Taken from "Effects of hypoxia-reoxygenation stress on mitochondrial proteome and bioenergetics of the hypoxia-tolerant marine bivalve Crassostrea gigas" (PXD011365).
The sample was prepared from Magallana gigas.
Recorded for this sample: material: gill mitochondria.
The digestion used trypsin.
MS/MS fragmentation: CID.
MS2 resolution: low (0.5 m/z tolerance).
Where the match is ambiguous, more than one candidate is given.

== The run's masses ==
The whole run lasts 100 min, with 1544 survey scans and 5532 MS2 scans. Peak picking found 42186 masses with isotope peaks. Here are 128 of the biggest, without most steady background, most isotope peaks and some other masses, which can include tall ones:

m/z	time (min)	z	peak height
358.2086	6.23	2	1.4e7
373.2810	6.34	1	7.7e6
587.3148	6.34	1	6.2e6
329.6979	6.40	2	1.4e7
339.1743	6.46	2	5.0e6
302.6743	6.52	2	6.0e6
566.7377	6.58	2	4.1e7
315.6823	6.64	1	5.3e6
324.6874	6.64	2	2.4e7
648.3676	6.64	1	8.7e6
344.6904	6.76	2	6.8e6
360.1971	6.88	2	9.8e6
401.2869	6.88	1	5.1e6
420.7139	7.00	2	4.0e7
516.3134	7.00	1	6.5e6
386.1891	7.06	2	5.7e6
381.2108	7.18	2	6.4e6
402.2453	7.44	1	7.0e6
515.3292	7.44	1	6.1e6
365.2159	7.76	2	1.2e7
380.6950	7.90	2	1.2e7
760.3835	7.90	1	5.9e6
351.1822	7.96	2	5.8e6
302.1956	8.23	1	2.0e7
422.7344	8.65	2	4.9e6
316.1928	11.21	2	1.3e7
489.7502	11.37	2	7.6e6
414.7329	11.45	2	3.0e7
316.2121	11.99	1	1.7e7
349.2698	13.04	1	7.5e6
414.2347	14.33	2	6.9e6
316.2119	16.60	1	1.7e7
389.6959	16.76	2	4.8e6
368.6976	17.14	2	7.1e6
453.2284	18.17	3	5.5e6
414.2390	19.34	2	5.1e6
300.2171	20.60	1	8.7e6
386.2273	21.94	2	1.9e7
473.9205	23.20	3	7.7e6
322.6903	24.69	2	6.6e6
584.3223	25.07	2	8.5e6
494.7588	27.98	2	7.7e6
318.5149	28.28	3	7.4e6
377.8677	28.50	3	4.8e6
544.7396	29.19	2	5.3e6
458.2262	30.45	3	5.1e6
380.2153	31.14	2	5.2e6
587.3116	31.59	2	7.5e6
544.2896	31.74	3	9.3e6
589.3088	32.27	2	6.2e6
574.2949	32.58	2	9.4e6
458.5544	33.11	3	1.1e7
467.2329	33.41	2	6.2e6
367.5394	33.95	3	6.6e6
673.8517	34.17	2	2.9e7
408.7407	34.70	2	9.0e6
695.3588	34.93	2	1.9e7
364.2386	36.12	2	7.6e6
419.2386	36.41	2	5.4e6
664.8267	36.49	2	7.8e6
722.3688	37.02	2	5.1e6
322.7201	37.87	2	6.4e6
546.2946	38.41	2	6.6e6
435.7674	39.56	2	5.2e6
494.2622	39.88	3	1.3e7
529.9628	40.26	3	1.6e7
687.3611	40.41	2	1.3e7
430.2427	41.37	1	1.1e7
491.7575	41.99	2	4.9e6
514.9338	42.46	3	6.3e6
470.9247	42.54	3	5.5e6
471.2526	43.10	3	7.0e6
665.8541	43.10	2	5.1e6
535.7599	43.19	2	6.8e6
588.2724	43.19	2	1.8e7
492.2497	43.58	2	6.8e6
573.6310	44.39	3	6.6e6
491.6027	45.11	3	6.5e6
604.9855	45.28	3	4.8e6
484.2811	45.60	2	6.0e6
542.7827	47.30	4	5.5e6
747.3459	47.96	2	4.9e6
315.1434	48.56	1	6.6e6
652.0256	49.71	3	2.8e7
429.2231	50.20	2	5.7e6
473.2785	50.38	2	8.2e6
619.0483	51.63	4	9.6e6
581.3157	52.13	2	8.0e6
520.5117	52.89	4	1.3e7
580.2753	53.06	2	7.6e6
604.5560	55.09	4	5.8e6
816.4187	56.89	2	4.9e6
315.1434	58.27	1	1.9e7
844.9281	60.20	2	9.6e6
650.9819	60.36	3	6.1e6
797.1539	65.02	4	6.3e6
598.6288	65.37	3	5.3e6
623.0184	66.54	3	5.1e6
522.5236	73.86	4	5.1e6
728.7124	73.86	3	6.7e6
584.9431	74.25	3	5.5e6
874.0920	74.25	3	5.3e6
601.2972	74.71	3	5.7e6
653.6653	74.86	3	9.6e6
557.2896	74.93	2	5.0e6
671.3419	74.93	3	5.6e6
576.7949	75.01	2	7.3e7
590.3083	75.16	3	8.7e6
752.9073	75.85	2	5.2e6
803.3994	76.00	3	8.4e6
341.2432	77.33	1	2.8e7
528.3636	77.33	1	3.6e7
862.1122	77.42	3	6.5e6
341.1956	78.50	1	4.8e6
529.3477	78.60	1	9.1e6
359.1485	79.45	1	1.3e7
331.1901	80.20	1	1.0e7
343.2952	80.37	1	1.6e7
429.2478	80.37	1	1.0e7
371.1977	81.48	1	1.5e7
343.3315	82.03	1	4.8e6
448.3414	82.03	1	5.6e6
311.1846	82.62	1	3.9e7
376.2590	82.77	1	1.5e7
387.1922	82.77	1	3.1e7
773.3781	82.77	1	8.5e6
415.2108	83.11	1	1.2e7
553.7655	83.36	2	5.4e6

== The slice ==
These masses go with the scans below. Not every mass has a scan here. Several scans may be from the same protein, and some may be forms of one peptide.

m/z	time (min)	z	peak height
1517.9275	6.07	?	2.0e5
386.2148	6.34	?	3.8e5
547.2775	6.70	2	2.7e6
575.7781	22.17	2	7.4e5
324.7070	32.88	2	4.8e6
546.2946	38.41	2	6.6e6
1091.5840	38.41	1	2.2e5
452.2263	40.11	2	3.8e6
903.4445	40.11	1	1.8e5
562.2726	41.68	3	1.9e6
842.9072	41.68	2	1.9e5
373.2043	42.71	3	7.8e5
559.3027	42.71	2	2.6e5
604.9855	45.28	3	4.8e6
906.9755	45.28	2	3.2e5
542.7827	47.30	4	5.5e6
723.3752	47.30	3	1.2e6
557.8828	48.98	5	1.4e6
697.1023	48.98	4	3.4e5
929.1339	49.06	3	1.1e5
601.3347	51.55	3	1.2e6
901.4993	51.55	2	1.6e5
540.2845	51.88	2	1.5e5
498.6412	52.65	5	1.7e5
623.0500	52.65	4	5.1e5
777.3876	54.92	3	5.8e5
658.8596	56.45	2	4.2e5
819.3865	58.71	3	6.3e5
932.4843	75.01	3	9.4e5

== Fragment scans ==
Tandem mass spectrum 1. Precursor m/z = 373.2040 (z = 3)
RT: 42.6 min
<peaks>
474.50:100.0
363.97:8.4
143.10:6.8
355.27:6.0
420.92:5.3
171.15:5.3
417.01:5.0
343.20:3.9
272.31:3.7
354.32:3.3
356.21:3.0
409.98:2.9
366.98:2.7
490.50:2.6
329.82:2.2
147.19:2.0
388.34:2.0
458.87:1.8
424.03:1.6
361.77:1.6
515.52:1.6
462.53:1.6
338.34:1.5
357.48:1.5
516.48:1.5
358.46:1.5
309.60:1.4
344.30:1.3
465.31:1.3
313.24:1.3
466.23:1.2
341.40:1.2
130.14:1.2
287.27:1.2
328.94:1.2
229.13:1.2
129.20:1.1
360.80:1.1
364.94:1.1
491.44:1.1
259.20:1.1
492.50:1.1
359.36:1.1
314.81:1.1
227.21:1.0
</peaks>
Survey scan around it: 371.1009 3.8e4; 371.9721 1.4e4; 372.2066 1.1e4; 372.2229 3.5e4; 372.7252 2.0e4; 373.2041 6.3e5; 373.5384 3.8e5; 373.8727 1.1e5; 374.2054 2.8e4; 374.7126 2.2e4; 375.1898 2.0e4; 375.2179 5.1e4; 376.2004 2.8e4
ID: GLDVDKFAPR
Conf.: 0.99
From: methylmalonyl-CoA mutase (CGI_10009501, K1QE55, Magallana gigas)
Assignments:
mz,ion
143.10,a2
171.15,b2
272.31,y2
343.20,y3
417.01,y7++
474.50,y8++
490.50,y4
491.44,y4 M+1

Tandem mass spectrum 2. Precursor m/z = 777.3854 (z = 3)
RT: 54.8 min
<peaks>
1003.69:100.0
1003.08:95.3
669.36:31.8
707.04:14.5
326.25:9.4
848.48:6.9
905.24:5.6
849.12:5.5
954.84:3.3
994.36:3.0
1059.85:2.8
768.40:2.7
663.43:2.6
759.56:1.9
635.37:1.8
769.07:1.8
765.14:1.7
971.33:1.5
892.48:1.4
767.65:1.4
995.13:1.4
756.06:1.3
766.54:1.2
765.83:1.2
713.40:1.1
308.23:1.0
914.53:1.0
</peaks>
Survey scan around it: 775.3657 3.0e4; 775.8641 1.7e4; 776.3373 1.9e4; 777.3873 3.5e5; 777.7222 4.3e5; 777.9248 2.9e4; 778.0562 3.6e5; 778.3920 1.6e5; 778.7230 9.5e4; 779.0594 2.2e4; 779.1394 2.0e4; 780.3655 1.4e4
ID: DPIPVLPTVHYNM[Oxidation]GGTPTNYK
Conf.: 0.90
From: Succinate dehydrogenase [ubiquinone] flavoprotein subunit, mitochondrial (CGI_10022522, K1R115, Magallana gigas)
Assignments:
mz,ion
326.25,b3
669.36,y18+++
707.04,y19+++
848.48,y15++
905.24,y16++
954.84,y17++
1003.08,y18++
1059.85,y19++

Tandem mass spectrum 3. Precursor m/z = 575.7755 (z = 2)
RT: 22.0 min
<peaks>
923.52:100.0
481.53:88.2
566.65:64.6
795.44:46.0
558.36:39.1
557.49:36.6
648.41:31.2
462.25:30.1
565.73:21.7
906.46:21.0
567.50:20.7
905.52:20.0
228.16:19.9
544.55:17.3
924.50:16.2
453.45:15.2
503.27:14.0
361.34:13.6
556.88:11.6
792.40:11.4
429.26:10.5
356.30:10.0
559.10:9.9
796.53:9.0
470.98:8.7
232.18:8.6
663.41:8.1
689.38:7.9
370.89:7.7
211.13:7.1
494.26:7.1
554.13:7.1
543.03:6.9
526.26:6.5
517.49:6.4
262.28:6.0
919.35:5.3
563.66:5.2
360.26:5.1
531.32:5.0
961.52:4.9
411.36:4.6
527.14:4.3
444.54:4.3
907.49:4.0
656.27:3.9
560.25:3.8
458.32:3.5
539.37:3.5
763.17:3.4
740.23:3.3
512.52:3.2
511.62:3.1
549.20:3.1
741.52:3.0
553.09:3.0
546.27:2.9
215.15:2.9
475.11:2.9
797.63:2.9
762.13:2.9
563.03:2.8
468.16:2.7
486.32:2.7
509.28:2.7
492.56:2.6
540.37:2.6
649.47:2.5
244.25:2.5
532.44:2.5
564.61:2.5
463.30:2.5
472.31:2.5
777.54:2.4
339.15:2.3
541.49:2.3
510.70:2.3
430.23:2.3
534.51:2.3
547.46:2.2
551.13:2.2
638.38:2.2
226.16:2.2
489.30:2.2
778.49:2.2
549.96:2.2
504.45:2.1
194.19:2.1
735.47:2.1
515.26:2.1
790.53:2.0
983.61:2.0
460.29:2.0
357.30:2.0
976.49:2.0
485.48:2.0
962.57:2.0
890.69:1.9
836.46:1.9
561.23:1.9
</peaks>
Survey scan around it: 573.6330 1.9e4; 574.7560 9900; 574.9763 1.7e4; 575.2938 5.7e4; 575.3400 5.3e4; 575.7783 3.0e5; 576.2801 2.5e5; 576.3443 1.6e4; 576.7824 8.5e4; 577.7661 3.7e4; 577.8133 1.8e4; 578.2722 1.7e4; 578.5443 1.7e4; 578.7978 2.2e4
ID: VQQFADTEGR
Conf.: 0.99
From: methylmalonyl-CoA mutase (CGI_10009501, K1QE55, Magallana gigas)
Assignments:
mz,ion
211.13,b2-NH3
215.15,y2-NH3
228.16,b2
232.18,y2
339.15,b3-NH3
356.30,b3
357.30,b3 M+1
361.34,y3
453.45,y8-H2O++
462.25,y4
463.30,y4 M+1
486.32,b4-NH3
503.27,b4
504.45,b4 M+1
566.65,prec-H2O++
648.41,y6
649.47,y6 M+1
689.38,b6
790.53,b7
795.44,y7
796.53,y7 M+1
905.52,y8-H2O
906.46,y8-NH3
907.49,y8-NH3 M+1
923.52,y8
924.50,y8 M+1
976.49,b9

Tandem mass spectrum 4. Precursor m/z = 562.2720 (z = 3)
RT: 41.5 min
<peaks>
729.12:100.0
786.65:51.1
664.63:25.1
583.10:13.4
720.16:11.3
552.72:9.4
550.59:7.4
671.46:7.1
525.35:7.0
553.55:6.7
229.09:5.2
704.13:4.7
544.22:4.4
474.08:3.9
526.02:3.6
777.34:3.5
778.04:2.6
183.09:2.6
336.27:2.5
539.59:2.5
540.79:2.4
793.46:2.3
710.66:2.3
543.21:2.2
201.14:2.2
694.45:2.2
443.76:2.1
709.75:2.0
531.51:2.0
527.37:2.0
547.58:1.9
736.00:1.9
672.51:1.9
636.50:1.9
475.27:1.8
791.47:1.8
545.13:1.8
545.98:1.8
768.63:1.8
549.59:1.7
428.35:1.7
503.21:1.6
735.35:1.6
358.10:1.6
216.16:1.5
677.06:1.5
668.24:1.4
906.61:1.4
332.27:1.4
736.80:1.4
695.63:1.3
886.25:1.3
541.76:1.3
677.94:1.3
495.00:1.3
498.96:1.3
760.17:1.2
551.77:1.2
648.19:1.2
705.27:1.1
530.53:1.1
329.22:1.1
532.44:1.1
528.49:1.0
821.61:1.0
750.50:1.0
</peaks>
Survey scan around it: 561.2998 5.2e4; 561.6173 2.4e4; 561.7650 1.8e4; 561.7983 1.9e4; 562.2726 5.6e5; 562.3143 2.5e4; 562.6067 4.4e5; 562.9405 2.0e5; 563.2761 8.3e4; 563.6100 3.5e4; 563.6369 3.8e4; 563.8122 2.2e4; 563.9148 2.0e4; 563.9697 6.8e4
ID: LDEYDYSKPLEGQK
Conf.: 0.99
From: Succinate dehydrogenase [ubiquinone] flavoprotein subunit, mitochondrial (CGI_10022522, K1R115, Magallana gigas)
Assignments:
mz,ion
201.14,a2
229.09,b2
336.27,y6++
525.35,y9++
583.10,y10++
664.63,y11++
671.46,y6
672.51,y6 M+1
720.16,y12-H2O++ or y12-NH3++
729.12,y12++
777.34,y13-H2O++
786.65,y13++

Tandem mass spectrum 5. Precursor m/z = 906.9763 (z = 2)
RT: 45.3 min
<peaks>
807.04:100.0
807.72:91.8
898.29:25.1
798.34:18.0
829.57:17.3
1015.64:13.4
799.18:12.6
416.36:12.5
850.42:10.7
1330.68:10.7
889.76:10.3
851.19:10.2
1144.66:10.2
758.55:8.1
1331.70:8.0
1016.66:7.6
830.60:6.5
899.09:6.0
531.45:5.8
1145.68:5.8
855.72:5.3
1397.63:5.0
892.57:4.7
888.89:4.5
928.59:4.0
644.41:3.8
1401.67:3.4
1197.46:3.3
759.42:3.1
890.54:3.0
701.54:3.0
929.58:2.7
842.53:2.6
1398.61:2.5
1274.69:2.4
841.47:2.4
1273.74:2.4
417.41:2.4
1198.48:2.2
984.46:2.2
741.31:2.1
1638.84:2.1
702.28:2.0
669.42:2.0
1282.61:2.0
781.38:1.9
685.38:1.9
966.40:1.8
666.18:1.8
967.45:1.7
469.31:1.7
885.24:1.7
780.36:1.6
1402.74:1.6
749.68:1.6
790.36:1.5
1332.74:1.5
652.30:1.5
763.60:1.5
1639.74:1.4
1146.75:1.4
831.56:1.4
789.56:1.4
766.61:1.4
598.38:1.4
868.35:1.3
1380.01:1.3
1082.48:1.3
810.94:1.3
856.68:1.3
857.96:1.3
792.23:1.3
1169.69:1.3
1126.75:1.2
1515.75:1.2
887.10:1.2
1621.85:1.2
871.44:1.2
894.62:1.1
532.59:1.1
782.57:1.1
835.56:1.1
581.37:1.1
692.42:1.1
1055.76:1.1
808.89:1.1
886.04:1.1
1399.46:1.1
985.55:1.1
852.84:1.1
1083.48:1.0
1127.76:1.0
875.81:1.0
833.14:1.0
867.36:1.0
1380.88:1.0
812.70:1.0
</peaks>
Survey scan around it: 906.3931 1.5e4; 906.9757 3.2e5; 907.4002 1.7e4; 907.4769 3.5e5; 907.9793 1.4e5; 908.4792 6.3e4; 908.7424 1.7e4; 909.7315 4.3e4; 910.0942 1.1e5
ID: ISPNAGEESVANIDKLR
Conf.: 0.99
From: Succinate dehydrogenase [ubiquinone] flavoprotein subunit, mitochondrial (CGI_10022522, K1R115, Magallana gigas)
Assignments:
mz,ion
416.36,y3
417.41,y3 M+1
531.45,y4
532.59,y4 M+1
644.41,y5
669.42,b7
701.54,y13++
758.55,y6 or y14++
798.34,b8
807.04,y15++
829.57,y7
830.60,y7 M+1
841.47,y16-H2O++
850.42,y16++
898.29,prec-H2O++
928.59,y8
929.58,y8 M+1
984.46,b10
985.55,b10 M+1
1015.64,y9
1016.66,y9 M+1
1144.66,y10
1145.68,y10 M+1
1273.74,y11
1330.68,y12
1331.70,y12 M+1
1397.63,b14
1398.61,b14 M+1
1401.67,y13
1402.74,y13 M+1
1638.84,b16
1639.74,b16 M+1

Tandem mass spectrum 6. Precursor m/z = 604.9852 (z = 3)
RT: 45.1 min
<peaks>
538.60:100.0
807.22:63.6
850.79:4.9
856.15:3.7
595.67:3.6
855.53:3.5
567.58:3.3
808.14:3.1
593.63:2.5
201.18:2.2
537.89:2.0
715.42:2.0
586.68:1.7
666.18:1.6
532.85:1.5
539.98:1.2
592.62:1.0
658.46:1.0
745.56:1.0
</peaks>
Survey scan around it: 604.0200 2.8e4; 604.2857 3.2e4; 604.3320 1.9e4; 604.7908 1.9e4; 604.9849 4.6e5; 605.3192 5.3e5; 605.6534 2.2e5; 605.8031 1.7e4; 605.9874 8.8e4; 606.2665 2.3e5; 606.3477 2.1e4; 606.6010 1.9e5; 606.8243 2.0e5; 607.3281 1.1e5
ID: ISPNAGEESVANIDKLR
Conf.: 0.90
From: Succinate dehydrogenase [ubiquinone] flavoprotein subunit, mitochondrial (CGI_10022522, K1R115, Magallana gigas)
Assignments:
mz,ion
201.18,b2
538.60,y15+++
567.58,y16+++
807.22,y15++
850.79,y16++

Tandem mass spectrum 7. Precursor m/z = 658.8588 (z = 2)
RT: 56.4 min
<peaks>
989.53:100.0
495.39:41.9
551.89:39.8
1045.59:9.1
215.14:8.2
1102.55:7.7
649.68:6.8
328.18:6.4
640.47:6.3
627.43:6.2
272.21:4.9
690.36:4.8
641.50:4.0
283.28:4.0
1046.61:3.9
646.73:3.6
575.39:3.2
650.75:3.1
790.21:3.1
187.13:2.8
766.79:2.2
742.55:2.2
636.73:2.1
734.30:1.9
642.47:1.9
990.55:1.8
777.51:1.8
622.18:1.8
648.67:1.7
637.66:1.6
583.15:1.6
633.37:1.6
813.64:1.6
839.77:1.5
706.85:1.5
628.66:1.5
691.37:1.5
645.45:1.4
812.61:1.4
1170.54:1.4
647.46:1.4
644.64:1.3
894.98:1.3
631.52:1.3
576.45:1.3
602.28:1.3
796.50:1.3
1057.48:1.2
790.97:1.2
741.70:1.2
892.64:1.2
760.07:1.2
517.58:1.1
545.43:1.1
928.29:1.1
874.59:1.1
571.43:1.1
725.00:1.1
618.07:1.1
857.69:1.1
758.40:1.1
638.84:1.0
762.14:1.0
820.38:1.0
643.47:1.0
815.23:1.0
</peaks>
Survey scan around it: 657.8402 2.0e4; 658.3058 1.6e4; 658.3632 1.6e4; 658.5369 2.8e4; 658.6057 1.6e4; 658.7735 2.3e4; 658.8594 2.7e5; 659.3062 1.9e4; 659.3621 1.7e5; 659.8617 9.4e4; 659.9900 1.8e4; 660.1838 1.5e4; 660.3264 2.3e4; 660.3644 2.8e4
ID: TLIPDM[Oxidation]IQELK
Conf.: 0.99
From: methylmalonyl-CoA mutase (CGI_10009501, K1QE55, Magallana gigas)
Assignments:
mz,ion
187.13,a2
215.14,b2
328.18,b3
495.39,y8++
551.89,y9++
989.53,y8
990.55,y8 M+1
1102.55,y9

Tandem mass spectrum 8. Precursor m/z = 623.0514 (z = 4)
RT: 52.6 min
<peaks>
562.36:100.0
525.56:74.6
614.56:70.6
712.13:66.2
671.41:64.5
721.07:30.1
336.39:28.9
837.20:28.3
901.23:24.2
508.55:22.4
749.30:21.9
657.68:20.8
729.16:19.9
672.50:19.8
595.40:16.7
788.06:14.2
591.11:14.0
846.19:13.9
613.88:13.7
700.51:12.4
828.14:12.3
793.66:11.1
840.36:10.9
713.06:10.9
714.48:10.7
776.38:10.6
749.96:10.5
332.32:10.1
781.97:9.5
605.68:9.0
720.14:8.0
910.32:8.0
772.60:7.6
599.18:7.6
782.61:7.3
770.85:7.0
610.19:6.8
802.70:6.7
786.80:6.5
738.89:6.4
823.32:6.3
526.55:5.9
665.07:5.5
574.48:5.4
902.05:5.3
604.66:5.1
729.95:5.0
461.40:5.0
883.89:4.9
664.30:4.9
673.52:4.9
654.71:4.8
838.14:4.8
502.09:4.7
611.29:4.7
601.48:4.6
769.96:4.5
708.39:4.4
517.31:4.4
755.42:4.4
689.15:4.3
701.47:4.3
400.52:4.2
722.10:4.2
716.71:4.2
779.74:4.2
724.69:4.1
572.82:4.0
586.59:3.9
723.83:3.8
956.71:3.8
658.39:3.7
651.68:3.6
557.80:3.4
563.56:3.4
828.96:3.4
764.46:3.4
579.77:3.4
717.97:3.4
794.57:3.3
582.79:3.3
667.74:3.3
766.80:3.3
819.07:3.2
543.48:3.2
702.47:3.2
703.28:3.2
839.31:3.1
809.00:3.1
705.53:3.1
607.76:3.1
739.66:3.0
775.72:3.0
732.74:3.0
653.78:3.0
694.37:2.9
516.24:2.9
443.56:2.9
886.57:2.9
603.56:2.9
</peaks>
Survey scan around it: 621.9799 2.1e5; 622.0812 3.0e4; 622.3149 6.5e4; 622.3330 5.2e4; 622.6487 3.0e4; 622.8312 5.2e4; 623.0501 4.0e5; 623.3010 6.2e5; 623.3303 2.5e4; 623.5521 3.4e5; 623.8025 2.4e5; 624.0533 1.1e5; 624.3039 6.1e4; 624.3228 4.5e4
Relative to scan 4, this peptide measures about 804.38 Da heavier. The peaks in common include that scan's y6, y6++, y9++ and y12++.
ID: EDFKERLDEYDYSKPLEGQK
Conf.: 0.99
From: Succinate dehydrogenase [ubiquinone] flavoprotein subunit, mitochondrial (CGI_10022522, K1R115, Magallana gigas)
Assignments:
mz,ion
332.32,y3
336.39,y6++
525.56,y9++
562.36,y14+++
614.56,y15+++
657.68,y16+++
671.41,y6
672.50,y6 M+1
721.07,b11++
729.16,y12++
749.30,y18+++
846.19,b13++
886.57,y8

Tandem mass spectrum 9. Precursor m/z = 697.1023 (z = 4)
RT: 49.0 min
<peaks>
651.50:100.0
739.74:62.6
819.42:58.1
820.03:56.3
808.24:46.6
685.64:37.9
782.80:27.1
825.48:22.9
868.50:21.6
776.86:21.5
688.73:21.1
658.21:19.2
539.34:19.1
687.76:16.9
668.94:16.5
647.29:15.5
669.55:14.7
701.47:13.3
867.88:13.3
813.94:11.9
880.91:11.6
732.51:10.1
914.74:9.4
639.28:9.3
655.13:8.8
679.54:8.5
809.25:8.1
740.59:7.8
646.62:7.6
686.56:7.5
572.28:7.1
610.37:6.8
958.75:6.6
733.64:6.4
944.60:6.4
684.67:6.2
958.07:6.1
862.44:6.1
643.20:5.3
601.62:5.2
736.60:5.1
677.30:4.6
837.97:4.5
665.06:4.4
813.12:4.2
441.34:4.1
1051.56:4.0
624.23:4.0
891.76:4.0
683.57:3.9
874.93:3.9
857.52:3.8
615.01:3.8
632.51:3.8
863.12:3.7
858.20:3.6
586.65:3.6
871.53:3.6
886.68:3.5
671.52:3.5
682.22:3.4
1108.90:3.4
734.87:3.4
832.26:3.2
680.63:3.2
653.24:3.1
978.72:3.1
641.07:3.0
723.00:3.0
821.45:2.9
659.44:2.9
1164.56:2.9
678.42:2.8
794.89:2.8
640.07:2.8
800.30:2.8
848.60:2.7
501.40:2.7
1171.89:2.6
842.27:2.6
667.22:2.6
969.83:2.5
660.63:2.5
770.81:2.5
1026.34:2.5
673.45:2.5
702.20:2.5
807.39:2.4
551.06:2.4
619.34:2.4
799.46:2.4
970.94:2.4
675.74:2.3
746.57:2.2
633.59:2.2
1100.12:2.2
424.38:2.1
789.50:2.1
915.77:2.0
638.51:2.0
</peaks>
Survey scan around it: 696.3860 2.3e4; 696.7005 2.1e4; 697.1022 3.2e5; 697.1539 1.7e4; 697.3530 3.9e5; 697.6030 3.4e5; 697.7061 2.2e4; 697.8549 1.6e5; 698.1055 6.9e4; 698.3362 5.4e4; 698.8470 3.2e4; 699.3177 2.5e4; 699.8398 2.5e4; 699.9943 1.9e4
ID: LAKQEDWSNVHYLTRPDLSQQEK
Conf.: 0.99
From: ATP synthase subunit b (A0A8W8J0D1, Magallana gigas)
Assignments:
mz,ion
441.34,b4
539.34,y13+++
619.34,y5
639.28,y16+++
647.29,b16+++
655.13,b11++
658.21,y11++
685.64,b17+++
732.51,y6
739.74,y12++ or y18+++
808.24,y13++
867.88,y21+++
871.53,b7
914.74,y15++
944.60,y8

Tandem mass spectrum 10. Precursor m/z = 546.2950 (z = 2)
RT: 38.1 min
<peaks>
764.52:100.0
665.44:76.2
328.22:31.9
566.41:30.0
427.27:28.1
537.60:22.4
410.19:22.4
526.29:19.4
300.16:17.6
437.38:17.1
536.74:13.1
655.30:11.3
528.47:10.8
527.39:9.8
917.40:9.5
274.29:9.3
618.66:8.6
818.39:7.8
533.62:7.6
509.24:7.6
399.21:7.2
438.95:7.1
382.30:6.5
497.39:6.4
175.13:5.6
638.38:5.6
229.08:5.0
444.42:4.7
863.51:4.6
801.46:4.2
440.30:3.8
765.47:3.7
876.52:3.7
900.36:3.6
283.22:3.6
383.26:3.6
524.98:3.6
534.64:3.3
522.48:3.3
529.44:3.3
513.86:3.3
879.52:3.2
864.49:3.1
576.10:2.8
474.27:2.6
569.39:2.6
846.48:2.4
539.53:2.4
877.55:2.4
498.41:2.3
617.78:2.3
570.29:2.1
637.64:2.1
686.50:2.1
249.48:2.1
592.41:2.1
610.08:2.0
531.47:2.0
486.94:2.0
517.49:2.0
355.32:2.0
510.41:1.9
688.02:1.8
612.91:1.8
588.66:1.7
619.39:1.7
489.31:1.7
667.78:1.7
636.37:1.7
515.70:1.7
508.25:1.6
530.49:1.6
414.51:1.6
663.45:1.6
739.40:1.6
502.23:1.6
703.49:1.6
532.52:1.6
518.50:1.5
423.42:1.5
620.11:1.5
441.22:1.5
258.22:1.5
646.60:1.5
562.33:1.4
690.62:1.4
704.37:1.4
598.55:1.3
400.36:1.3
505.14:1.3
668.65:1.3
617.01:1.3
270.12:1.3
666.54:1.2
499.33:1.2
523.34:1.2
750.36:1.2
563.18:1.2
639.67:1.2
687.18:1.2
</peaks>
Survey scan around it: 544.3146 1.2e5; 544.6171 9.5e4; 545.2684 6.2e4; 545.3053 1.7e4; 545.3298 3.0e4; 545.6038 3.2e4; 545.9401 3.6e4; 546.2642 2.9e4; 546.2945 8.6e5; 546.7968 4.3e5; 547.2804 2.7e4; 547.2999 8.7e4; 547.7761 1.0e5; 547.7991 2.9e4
ID: GGNVVVEYVR
Conf.: 0.99
From: ATP synthase subunit b (A0A8W8J0D1, Magallana gigas)
Assignments:
mz,ion
175.13,y1
229.08,b3
274.29,y2
300.16,a4
328.22,b4
410.19,b5-NH3
427.27,b5
437.38,y3
526.29,b6
537.60,prec-H2O++
566.41,y4
638.38,b7-NH3
655.30,b7
665.44,y5
666.54,y5 M+1
764.52,y6
765.47,y6 M+1
801.46,b8-NH3
818.39,b8
846.48,y7-NH3
863.51,y7
864.49,y7 M+1
917.40,b9

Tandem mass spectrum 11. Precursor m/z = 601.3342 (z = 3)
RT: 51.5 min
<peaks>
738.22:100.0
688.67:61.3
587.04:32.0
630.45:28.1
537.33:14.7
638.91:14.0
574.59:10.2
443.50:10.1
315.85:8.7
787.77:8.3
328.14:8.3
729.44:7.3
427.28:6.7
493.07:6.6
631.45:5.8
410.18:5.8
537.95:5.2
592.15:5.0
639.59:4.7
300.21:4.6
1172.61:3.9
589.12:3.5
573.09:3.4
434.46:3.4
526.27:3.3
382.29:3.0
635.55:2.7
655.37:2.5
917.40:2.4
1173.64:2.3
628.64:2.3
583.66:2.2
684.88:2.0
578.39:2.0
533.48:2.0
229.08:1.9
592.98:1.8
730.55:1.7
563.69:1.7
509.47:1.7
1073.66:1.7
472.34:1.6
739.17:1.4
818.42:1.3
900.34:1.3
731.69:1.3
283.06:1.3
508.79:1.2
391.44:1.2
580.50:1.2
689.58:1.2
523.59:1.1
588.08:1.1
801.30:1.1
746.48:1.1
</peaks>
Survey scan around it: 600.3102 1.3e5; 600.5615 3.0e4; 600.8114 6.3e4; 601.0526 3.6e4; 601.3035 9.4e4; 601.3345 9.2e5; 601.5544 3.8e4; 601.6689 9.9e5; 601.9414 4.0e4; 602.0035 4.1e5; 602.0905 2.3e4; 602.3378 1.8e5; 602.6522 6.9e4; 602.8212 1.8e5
Against scan 10, the neutral mass is about 710.41 Da heavier. The peaks in common include that scan's b4, b5, b6, b7, b8 and b9.
ID: GGNVVVEYVRVPVGTTR
Conf.: 0.99
From: ATP synthase subunit b (A0A8W8J0D1, Magallana gigas)
Assignments:
mz,ion
300.21,a4
315.85,y6++
328.14,b4
427.28,b5
443.50,y8++
493.07,y9++
526.27,b6
537.33,b10++
574.59,y10++
587.04,b11++
630.45,y6
631.45,y6 M+1
635.55,b12++
638.91,y11++
655.37,b7
684.88,b13++
688.67,y12++
729.44,y7
730.55,y7 M+1
738.22,y13++
787.77,y14++
818.42,b8
917.40,b9
1172.61,b11
1173.64,b11 M+1

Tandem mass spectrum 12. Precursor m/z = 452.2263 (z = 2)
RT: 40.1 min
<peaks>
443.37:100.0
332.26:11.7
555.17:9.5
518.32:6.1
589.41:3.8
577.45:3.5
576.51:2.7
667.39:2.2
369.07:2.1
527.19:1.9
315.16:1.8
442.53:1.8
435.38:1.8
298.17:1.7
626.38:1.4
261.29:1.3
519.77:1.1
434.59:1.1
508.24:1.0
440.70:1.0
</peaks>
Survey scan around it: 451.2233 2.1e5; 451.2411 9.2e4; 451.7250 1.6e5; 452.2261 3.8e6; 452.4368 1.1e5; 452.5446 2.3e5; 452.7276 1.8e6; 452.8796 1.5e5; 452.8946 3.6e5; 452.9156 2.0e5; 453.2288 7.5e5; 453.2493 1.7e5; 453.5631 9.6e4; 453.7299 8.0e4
ID: QWAWANK
Conf.: 0.98
From: ATP synthase subunit b (A0A8W8J0D1, Magallana gigas)
Assignments:
mz,ion
332.26,y3
369.07,b3-NH3
443.37,prec-H2O++
518.32,y4
555.17,b4-NH3
589.41,y5

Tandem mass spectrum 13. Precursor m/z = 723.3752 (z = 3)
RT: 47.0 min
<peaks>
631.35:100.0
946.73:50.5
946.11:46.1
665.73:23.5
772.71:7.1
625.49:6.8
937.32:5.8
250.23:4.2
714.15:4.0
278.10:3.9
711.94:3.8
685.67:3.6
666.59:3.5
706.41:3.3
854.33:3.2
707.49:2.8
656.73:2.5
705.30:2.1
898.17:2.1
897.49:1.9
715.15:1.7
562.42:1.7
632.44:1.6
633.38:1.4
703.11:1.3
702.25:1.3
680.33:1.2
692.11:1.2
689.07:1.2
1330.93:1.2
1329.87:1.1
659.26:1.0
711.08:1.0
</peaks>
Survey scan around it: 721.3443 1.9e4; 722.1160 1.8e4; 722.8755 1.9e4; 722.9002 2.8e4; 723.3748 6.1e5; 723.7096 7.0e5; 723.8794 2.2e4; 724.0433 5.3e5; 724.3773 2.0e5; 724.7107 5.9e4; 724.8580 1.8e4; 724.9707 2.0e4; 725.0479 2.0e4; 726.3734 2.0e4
ID: NYPSYVDPGTVPRPEIVHK
Conf.: 0.90
From: ATP synthase subunit b (A0A8W8J0D1, Magallana gigas)
Assignments:
mz,ion
250.23,a2
278.10,b2
631.35,y17+++
665.73,y12++
685.67,y18+++
706.41,b6-H2O
714.15,y13-H2O++
854.33,y15++
937.32,y17-H2O++
946.11,y17++
1329.87,y12

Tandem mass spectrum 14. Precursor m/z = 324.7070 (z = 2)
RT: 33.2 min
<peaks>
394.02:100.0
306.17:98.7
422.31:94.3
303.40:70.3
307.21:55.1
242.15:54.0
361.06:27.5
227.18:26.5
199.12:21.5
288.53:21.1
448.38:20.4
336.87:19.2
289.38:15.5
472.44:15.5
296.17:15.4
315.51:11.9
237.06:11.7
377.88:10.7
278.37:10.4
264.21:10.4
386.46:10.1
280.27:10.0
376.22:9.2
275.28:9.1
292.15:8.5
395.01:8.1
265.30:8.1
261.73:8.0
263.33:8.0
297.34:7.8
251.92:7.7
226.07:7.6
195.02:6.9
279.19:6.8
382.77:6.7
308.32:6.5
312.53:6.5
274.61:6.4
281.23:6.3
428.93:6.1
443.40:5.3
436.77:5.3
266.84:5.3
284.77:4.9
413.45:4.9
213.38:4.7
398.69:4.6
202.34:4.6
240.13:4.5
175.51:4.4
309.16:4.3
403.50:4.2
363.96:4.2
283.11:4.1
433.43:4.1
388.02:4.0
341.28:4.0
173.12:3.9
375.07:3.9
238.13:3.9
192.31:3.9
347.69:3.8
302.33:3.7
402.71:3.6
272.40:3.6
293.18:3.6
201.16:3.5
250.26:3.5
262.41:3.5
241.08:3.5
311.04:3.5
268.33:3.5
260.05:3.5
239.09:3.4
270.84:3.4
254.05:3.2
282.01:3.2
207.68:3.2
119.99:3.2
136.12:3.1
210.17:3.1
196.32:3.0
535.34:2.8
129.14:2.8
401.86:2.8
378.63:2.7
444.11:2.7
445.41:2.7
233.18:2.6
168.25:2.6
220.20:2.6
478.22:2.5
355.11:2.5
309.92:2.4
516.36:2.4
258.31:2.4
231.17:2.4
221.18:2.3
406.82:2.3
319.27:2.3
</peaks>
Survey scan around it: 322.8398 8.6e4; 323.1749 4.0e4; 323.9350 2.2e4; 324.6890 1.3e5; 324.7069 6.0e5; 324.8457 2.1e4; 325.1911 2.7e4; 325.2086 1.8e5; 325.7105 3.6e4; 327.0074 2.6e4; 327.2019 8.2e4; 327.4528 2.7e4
ID: no reliable match

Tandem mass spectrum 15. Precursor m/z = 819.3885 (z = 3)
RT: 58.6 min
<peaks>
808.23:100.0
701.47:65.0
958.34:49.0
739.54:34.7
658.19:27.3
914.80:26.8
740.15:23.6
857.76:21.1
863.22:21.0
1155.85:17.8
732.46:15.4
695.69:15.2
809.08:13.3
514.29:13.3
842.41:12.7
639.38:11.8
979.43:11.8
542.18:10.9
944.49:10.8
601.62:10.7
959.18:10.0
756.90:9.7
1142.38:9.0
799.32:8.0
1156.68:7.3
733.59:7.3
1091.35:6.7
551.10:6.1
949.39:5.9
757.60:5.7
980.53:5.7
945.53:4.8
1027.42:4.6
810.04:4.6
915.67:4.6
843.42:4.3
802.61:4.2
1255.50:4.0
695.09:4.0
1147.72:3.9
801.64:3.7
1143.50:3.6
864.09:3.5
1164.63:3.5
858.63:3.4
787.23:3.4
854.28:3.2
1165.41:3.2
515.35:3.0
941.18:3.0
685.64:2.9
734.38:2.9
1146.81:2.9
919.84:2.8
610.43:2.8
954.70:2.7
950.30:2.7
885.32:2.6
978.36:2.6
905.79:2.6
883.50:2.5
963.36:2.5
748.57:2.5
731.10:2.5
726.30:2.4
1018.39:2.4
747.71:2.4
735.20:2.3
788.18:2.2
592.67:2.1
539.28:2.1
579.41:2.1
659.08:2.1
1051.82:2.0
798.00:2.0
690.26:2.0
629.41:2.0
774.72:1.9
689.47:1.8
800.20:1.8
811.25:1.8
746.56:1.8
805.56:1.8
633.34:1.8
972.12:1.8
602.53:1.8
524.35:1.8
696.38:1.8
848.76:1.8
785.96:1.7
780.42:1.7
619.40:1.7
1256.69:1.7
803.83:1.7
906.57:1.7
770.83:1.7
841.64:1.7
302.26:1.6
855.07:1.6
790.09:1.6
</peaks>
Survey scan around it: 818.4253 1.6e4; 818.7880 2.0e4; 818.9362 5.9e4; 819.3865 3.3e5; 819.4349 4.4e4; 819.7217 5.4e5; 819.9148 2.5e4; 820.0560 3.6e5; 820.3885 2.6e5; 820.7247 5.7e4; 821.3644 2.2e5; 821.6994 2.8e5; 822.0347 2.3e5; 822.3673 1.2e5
Compared with scan 9, the neutral mass is about 329.24 Da lighter. The peaks in common include that scan's y6, y8, y11++, y13++, y15++ and y16+++. Moved by the same mass: that scan's b7 to 542.18 (b4 here).
ID: [Gln->pyro-Glu]-QEDWSNVHYLTRPDLSQQEK
Conf.: 0.99
From: ATP synthase subunit b (A0A8W8J0D1, Magallana gigas)
Assignments:
mz,ion
514.29,y4-H2O
542.18,b4
601.62,y10++
639.38,y16+++
658.19,y11++
701.47,y17+++
726.30,b6-NH3
732.46,y6
733.59,y6 M+1
739.54,y12++
756.90,b12++
808.23,y13++
842.41,b7
843.42,b7 M+1
857.76,y14++
863.22,b14++
914.80,y15++
944.49,y8
945.53,y8 M+1
958.34,y16++
979.43,b8
980.53,b8 M+1
1142.38,b9
1143.50,b9 M+1
1155.85,b19++
1255.50,b10
1256.69,b10 M+1

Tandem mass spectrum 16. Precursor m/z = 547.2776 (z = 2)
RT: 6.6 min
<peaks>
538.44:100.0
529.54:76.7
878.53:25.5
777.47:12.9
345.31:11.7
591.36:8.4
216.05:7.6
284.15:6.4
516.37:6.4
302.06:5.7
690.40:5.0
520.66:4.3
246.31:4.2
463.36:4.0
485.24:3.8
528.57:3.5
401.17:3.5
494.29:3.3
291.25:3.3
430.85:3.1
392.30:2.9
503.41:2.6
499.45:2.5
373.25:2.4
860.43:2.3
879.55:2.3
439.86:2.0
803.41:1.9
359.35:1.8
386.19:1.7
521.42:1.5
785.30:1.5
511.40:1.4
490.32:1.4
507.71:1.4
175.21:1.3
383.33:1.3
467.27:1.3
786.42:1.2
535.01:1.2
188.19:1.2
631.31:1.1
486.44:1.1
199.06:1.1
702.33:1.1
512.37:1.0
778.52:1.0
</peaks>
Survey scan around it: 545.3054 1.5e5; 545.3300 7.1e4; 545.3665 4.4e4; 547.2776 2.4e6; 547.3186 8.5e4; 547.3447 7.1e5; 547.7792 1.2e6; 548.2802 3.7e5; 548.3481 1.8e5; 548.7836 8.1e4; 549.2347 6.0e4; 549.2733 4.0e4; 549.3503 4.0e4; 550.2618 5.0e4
ID: NTTSVQATGSK
Conf.: 0.99
From: ATP synthase subunit b (A0A8W8J0D1, Magallana gigas)
Assignments:
mz,ion
291.25,y3
392.30,y4
463.36,y5
485.24,b5-H2O
486.44,b5-H2O M+1
503.41,b5
538.44,prec-H2O++
591.36,y6
690.40,y7
777.47,y8
778.52,y8 M+1
803.41,b8
860.43,b9
878.53,y9
879.55,y9 M+1

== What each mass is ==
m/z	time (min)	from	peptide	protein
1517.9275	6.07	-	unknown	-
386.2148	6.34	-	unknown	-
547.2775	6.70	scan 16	NTTSVQATGSK	ATP synthase subunit b (A0A8W8J0D1)
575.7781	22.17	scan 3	VQQFADTEGR	methylmalonyl-CoA mutase (K1QE55)
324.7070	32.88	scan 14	unknown	-
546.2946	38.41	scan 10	GGNVVVEYVR	ATP synthase subunit b (A0A8W8J0D1)
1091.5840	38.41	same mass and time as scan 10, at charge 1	GGNVVVEYVR	ATP synthase subunit b (A0A8W8J0D1)
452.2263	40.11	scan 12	QWAWANK	ATP synthase subunit b (A0A8W8J0D1)
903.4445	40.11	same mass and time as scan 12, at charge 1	QWAWANK	ATP synthase subunit b (A0A8W8J0D1)
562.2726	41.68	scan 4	LDEYDYSKPLEGQK	Succinate dehydrogenase [ubiquinone] flavoprotein subunit, mitochondrial (K1R115)
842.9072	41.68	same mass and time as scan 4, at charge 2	LDEYDYSKPLEGQK	Succinate dehydrogenase [ubiquinone] flavoprotein subunit, mitochondrial (K1R115)
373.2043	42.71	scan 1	GLDVDKFAPR	methylmalonyl-CoA mutase (K1QE55)
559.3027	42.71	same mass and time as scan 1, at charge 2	GLDVDKFAPR	methylmalonyl-CoA mutase (K1QE55)
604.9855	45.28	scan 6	ISPNAGEESVANIDKLR	Succinate dehydrogenase [ubiquinone] flavoprotein subunit, mitochondrial (K1R115)
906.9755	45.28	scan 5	ISPNAGEESVANIDKLR	Succinate dehydrogenase [ubiquinone] flavoprotein subunit, mitochondrial (K1R115)
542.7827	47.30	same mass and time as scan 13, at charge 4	NYPSYVDPGTVPRPEIVHK	ATP synthase subunit b (A0A8W8J0D1)
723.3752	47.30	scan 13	NYPSYVDPGTVPRPEIVHK	ATP synthase subunit b (A0A8W8J0D1)
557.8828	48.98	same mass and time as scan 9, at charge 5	LAKQEDWSNVHYLTRPDLSQQEK	ATP synthase subunit b (A0A8W8J0D1)
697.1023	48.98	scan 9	LAKQEDWSNVHYLTRPDLSQQEK	ATP synthase subunit b (A0A8W8J0D1)
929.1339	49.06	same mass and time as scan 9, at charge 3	LAKQEDWSNVHYLTRPDLSQQEK	ATP synthase subunit b (A0A8W8J0D1)
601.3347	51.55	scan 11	GGNVVVEYVRVPVGTTR	ATP synthase subunit b (A0A8W8J0D1)
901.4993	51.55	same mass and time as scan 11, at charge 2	GGNVVVEYVRVPVGTTR	ATP synthase subunit b (A0A8W8J0D1)
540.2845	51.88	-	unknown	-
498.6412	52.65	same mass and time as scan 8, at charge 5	EDFKERLDEYDYSKPLEGQK	Succinate dehydrogenase [ubiquinone] flavoprotein subunit, mitochondrial (K1R115)
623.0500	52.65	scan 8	EDFKERLDEYDYSKPLEGQK	Succinate dehydrogenase [ubiquinone] flavoprotein subunit, mitochondrial (K1R115)
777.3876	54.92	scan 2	DPIPVLPTVHYNM[Oxidation]GGTPTNYK	Succinate dehydrogenase [ubiquinone] flavoprotein subunit, mitochondrial (K1R115)
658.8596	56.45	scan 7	TLIPDM[Oxidation]IQELK	methylmalonyl-CoA mutase (K1QE55)
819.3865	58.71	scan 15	[Gln->pyro-Glu]-QEDWSNVHYLTRPDLSQQEK	ATP synthase subunit b (A0A8W8J0D1)
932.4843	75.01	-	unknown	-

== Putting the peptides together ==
- Scans 1, 3 and 7: 3 peptides of methylmalonyl-CoA mutase (CGI_10009501, K1QE55, Magallana gigas). These scans cover residues 282-291, 591-600 and 667-677 of its 741 residues.
- Scans 2, 4, 5, 6 and 8: 4 peptides of Succinate dehydrogenase [ubiquinone] flavoprotein subunit, mitochondrial (CGI_10022522, K1R115, Magallana gigas). These scans cover residues 530-550, 616-632 and 727-746 of its 771 residues.
- Scans 9, 10, 11, 12, 13, 15 and 16: 7 peptides of ATP synthase subunit b (A0A8W8J0D1, Magallana gigas). These scans cover residues 32-42, 69-91, 115-131, 156-162 and 173-191 of its 388 residues.